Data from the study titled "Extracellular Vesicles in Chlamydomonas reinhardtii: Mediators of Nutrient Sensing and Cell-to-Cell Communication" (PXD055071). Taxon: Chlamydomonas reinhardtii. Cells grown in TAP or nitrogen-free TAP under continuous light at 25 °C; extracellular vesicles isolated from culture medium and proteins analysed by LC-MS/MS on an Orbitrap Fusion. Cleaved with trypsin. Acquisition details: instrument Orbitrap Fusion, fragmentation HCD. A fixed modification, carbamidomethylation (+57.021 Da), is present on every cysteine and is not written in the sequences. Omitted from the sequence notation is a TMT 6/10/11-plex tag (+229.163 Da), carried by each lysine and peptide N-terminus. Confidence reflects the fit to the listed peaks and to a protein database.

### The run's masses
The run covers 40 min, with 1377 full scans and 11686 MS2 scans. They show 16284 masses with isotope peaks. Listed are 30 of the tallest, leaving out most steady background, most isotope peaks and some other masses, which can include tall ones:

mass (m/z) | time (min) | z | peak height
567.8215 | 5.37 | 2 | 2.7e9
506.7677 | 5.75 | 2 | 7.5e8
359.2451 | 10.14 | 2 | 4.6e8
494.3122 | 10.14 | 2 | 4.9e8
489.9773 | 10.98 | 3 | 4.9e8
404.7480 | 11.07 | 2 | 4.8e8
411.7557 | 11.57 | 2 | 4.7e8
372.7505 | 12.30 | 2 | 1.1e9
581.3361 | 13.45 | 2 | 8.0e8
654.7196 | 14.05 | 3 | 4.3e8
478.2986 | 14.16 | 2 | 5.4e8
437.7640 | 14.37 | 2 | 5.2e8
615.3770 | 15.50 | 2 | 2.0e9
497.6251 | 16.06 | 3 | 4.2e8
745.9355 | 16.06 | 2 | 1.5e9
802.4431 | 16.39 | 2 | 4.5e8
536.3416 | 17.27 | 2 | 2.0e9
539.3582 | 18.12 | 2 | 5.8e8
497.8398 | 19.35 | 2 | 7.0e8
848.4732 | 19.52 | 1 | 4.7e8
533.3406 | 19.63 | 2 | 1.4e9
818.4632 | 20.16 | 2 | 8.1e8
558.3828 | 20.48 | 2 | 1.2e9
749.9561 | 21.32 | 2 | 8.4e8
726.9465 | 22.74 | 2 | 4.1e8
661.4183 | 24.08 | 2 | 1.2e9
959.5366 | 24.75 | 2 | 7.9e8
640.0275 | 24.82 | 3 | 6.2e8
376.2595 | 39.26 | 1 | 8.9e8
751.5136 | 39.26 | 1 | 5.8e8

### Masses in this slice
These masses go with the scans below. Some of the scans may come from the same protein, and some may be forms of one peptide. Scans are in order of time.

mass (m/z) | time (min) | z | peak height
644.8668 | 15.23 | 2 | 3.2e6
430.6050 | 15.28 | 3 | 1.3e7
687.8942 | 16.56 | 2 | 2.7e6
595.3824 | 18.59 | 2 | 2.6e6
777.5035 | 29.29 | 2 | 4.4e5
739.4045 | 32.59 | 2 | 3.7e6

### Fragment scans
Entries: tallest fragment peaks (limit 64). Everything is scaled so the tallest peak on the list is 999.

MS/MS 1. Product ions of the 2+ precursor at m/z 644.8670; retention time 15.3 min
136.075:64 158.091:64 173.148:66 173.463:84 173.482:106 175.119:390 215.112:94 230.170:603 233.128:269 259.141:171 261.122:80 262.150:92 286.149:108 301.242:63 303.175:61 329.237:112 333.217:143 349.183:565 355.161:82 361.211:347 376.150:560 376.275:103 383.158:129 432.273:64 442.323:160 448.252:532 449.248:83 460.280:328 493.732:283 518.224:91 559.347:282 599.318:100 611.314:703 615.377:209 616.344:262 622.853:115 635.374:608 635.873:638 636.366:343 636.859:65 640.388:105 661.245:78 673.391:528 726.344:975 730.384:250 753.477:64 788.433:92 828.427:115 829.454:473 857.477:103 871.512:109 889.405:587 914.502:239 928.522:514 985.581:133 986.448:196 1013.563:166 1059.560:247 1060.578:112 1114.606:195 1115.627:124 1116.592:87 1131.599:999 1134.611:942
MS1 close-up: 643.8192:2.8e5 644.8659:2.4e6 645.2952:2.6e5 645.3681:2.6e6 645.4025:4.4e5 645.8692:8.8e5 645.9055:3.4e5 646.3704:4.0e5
What each peak is: 230.170 -> intact tag, 673.391 -> b4+, 928.522 -> y9+, 829.454 -> y8+, 175.119 -> y1+, 361.211 -> b1+, 460.280 -> b2+, 559.347 -> b3+, 616.344 -> y6+, 730.384 -> y7+, 914.502 -> b7+, 1114.606 -> b9+, 259.141 -> y2-NH3+, 1013.563 -> b8+, 333.217 -> a1+, 857.477 -> b6+, 599.318 -> y6-NH3+, 158.091 -> y1-NH3+
First choice: MVVNPSGVTR (confidence 0.99)

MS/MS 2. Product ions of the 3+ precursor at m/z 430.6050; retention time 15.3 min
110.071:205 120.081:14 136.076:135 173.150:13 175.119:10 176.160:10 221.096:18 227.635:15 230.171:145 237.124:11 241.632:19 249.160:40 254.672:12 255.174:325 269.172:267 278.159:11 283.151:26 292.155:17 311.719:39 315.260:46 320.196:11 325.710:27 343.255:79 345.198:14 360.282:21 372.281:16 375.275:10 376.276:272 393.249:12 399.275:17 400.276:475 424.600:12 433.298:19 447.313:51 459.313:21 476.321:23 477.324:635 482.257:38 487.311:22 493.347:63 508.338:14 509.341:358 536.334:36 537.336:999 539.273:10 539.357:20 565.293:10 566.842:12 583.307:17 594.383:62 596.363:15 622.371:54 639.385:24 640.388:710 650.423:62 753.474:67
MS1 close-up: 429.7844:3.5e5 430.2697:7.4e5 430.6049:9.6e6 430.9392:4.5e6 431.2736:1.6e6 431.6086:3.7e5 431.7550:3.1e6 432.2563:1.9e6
What each peak is: 537.336 -> b3+, 640.388 -> y3+, 477.324 -> y2+, 400.276 -> b2+, 509.341 -> a3+, 376.276 -> y1+, 269.172 -> b3++, 110.071 -> imm(H), 230.171 -> intact tag, 136.076 -> imm(Y), 343.255 -> b1+, 753.474 -> y4+, 650.423 -> b4+, 622.371 -> y3-H2O+, 315.260 -> a1+, 459.313 -> y2-H2O+, 372.281 -> a2+, 424.600 -> prec-H2O+++
First choice: LGHIYTK (confidence 0.99)

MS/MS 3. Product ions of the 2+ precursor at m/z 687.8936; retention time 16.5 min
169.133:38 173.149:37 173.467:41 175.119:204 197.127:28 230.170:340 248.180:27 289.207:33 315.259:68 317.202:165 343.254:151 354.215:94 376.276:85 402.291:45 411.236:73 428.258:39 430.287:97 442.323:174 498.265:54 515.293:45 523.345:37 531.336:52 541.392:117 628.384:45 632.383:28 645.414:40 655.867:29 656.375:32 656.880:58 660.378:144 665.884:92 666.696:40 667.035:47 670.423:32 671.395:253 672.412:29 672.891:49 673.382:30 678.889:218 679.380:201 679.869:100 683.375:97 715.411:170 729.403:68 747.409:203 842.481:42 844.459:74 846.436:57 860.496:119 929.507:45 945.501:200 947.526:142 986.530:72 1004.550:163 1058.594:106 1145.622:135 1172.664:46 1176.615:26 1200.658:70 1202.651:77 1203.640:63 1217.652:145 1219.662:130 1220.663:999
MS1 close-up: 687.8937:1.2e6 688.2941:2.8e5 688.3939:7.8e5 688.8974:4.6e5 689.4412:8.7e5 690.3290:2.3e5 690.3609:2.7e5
What each peak is: 230.170 -> intact tag, 678.889 -> prec-H2O++, 175.119 -> y1+, 747.409 -> b5+, 679.380 -> prec-NH3++, 945.501 -> y9+, 715.411 -> y7+, 317.202 -> b1+, 1004.550 -> b8+, 660.378 -> b4+, 947.526 -> b7+, 860.496 -> b6+, 1058.594 -> y10+, 430.287 -> b2+, 354.215 -> y3-NH3+, 844.459 -> y8+, 411.236 -> y4-NH3+, 986.530 -> b8-H2O+, 1200.658 -> b10+, 729.403 -> b5-H2O+, 498.265 -> y5-NH3+, 531.336 -> b3+, 628.384 -> y6+, 515.293 -> y5+, 929.507 -> b7-H2O+, 402.291 -> a2+, 842.481 -> b6-H2O+, 428.258 -> y4+, 169.133 -> internal PV-CO, 289.207 -> a1+, 197.127 -> internal PV, 632.383 -> a4+
First choice: SITESISGPVR (confidence 0.99)

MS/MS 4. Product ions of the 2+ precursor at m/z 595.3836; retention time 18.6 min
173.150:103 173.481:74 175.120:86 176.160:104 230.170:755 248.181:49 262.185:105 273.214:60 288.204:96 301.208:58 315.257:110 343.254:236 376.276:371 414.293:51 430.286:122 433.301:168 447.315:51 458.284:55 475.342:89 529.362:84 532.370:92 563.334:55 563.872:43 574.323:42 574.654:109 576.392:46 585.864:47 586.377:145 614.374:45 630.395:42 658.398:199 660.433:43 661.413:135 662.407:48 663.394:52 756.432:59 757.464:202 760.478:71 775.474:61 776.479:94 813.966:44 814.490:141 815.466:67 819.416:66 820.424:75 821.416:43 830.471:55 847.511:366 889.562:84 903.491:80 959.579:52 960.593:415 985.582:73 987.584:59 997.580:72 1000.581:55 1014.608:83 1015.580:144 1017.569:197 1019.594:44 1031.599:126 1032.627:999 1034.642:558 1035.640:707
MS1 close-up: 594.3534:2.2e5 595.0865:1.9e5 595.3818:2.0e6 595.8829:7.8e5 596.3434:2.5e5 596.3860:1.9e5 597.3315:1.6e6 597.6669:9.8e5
What each peak is: 230.170 -> intact tag, 376.276 -> y1+, 847.511 -> y6+, 343.254 -> b1+, 757.464 -> b5+, 658.398 -> b4+, 433.301 -> y2+, 586.377 -> prec-H2O++, 814.490 -> b6+, 661.413 -> y4+, 430.286 -> b2+, 315.257 -> a1+, 532.370 -> y3+, 529.362 -> b3+, 760.478 -> y5+, 830.471 -> y6-NH3+
First choice: LSVEVGK (confidence 0.90)

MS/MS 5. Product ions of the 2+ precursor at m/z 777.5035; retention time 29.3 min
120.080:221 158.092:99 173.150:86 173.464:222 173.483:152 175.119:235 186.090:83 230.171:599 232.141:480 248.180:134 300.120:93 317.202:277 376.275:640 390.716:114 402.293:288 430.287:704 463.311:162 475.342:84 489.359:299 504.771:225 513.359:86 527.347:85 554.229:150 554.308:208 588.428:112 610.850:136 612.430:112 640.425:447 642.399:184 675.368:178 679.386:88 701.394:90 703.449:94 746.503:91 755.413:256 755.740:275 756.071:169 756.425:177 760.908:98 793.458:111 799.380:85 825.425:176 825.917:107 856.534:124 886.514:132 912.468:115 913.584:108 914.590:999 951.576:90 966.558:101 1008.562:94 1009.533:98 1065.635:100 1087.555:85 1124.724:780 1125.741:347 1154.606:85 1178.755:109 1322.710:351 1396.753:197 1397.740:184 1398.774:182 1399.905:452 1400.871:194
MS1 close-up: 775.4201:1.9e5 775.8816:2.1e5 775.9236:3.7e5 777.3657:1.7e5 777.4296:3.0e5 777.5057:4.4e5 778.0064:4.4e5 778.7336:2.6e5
What each peak is: 914.590 -> y7+, 1124.724 -> y9+, 430.287 -> b2+, 376.275 -> y1+, 230.171 -> intact tag, 640.425 -> b4+, 489.359 -> y2+, 402.293 -> a2+, 317.202 -> b1+, 588.428 -> y3+, 612.430 -> a4+, 746.503 -> y5+, 527.347 -> b3+
First choice: SLPLPAGTVIK (confidence 0.99)

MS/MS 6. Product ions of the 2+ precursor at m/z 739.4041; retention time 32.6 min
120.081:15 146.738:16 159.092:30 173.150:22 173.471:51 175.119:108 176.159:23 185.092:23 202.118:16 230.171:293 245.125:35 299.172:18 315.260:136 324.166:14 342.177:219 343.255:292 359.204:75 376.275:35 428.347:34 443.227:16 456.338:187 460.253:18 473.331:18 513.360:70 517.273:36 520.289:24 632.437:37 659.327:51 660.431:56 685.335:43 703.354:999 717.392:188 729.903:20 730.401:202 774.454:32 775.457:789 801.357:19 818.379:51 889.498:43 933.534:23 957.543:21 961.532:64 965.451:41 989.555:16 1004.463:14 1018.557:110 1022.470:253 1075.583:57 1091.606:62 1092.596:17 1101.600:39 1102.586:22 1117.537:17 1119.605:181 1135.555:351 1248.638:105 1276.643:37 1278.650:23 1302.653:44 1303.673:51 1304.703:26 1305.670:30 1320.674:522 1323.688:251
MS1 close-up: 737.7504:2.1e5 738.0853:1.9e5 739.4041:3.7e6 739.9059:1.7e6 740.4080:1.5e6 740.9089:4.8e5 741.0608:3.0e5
What each peak is: 703.354 -> y6+, 775.457 -> b5+, 1135.555 -> y10+, 230.171 -> intact tag, 343.255 -> b1+, 1022.470 -> y9+, 342.177 -> y3-NH3+, 730.401 -> prec-H2O++, 456.338 -> b2+, 1119.605 -> b8+, 315.260 -> a1+, 1018.557 -> b7+, 175.119 -> y1+, 359.204 -> y3+, 513.360 -> b3+, 961.532 -> b6+, 1091.606 -> a8+, 660.431 -> b4+, 818.379 -> y7+, 965.451 -> y8+, 1101.600 -> b8-H2O+, 632.437 -> a4+, 517.273 -> y5+, 245.125 -> y2-NH3+, 428.347 -> a2+, 159.092 -> imm(W), 185.092 -> internal PS, 933.534 -> a6+, 801.357 -> y7-NH3+, 460.253 -> y4+, 1117.537 -> y10-H2O+, 443.227 -> y4-NH3+, 120.081 -> imm(F), 1004.463 -> y9-H2O+
First choice: LLGFDWGTPSR (confidence 0.99)

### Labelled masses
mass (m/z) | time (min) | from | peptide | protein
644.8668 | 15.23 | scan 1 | MVVNPSGVTR | FOX1
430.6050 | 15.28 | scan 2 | LGHIYTK | FOX1
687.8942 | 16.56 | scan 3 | SITESISGPVR | Pherophorin domain-containing protein (A0A2K3D739)
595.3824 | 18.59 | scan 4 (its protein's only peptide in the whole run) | LSVEVGK | Uncharacterized protein (A8JGB6) (rests on one peptide)
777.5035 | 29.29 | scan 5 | SLPLPAGTVIK | Pherophorin domain-containing protein (A0A2K3D739)
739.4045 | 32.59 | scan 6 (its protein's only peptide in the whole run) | LLGFDWGTPSR | Flagellar associated protein (A0A2K3D2B3) (rests on one peptide)

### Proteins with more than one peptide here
- Scans 1 and 2: 2 peptides of Ferroxidase-like protein (FOX1, Q8LL91). These scans cover residues 479-485 and 796-805 of its 1142 residues.
- Scans 3 and 5: 2 peptides of Pherophorin domain-containing protein (CHLRE_12g551552v5, A0A2K3D739). These scans cover residues 115-125 and 350-360 of its 713 residues.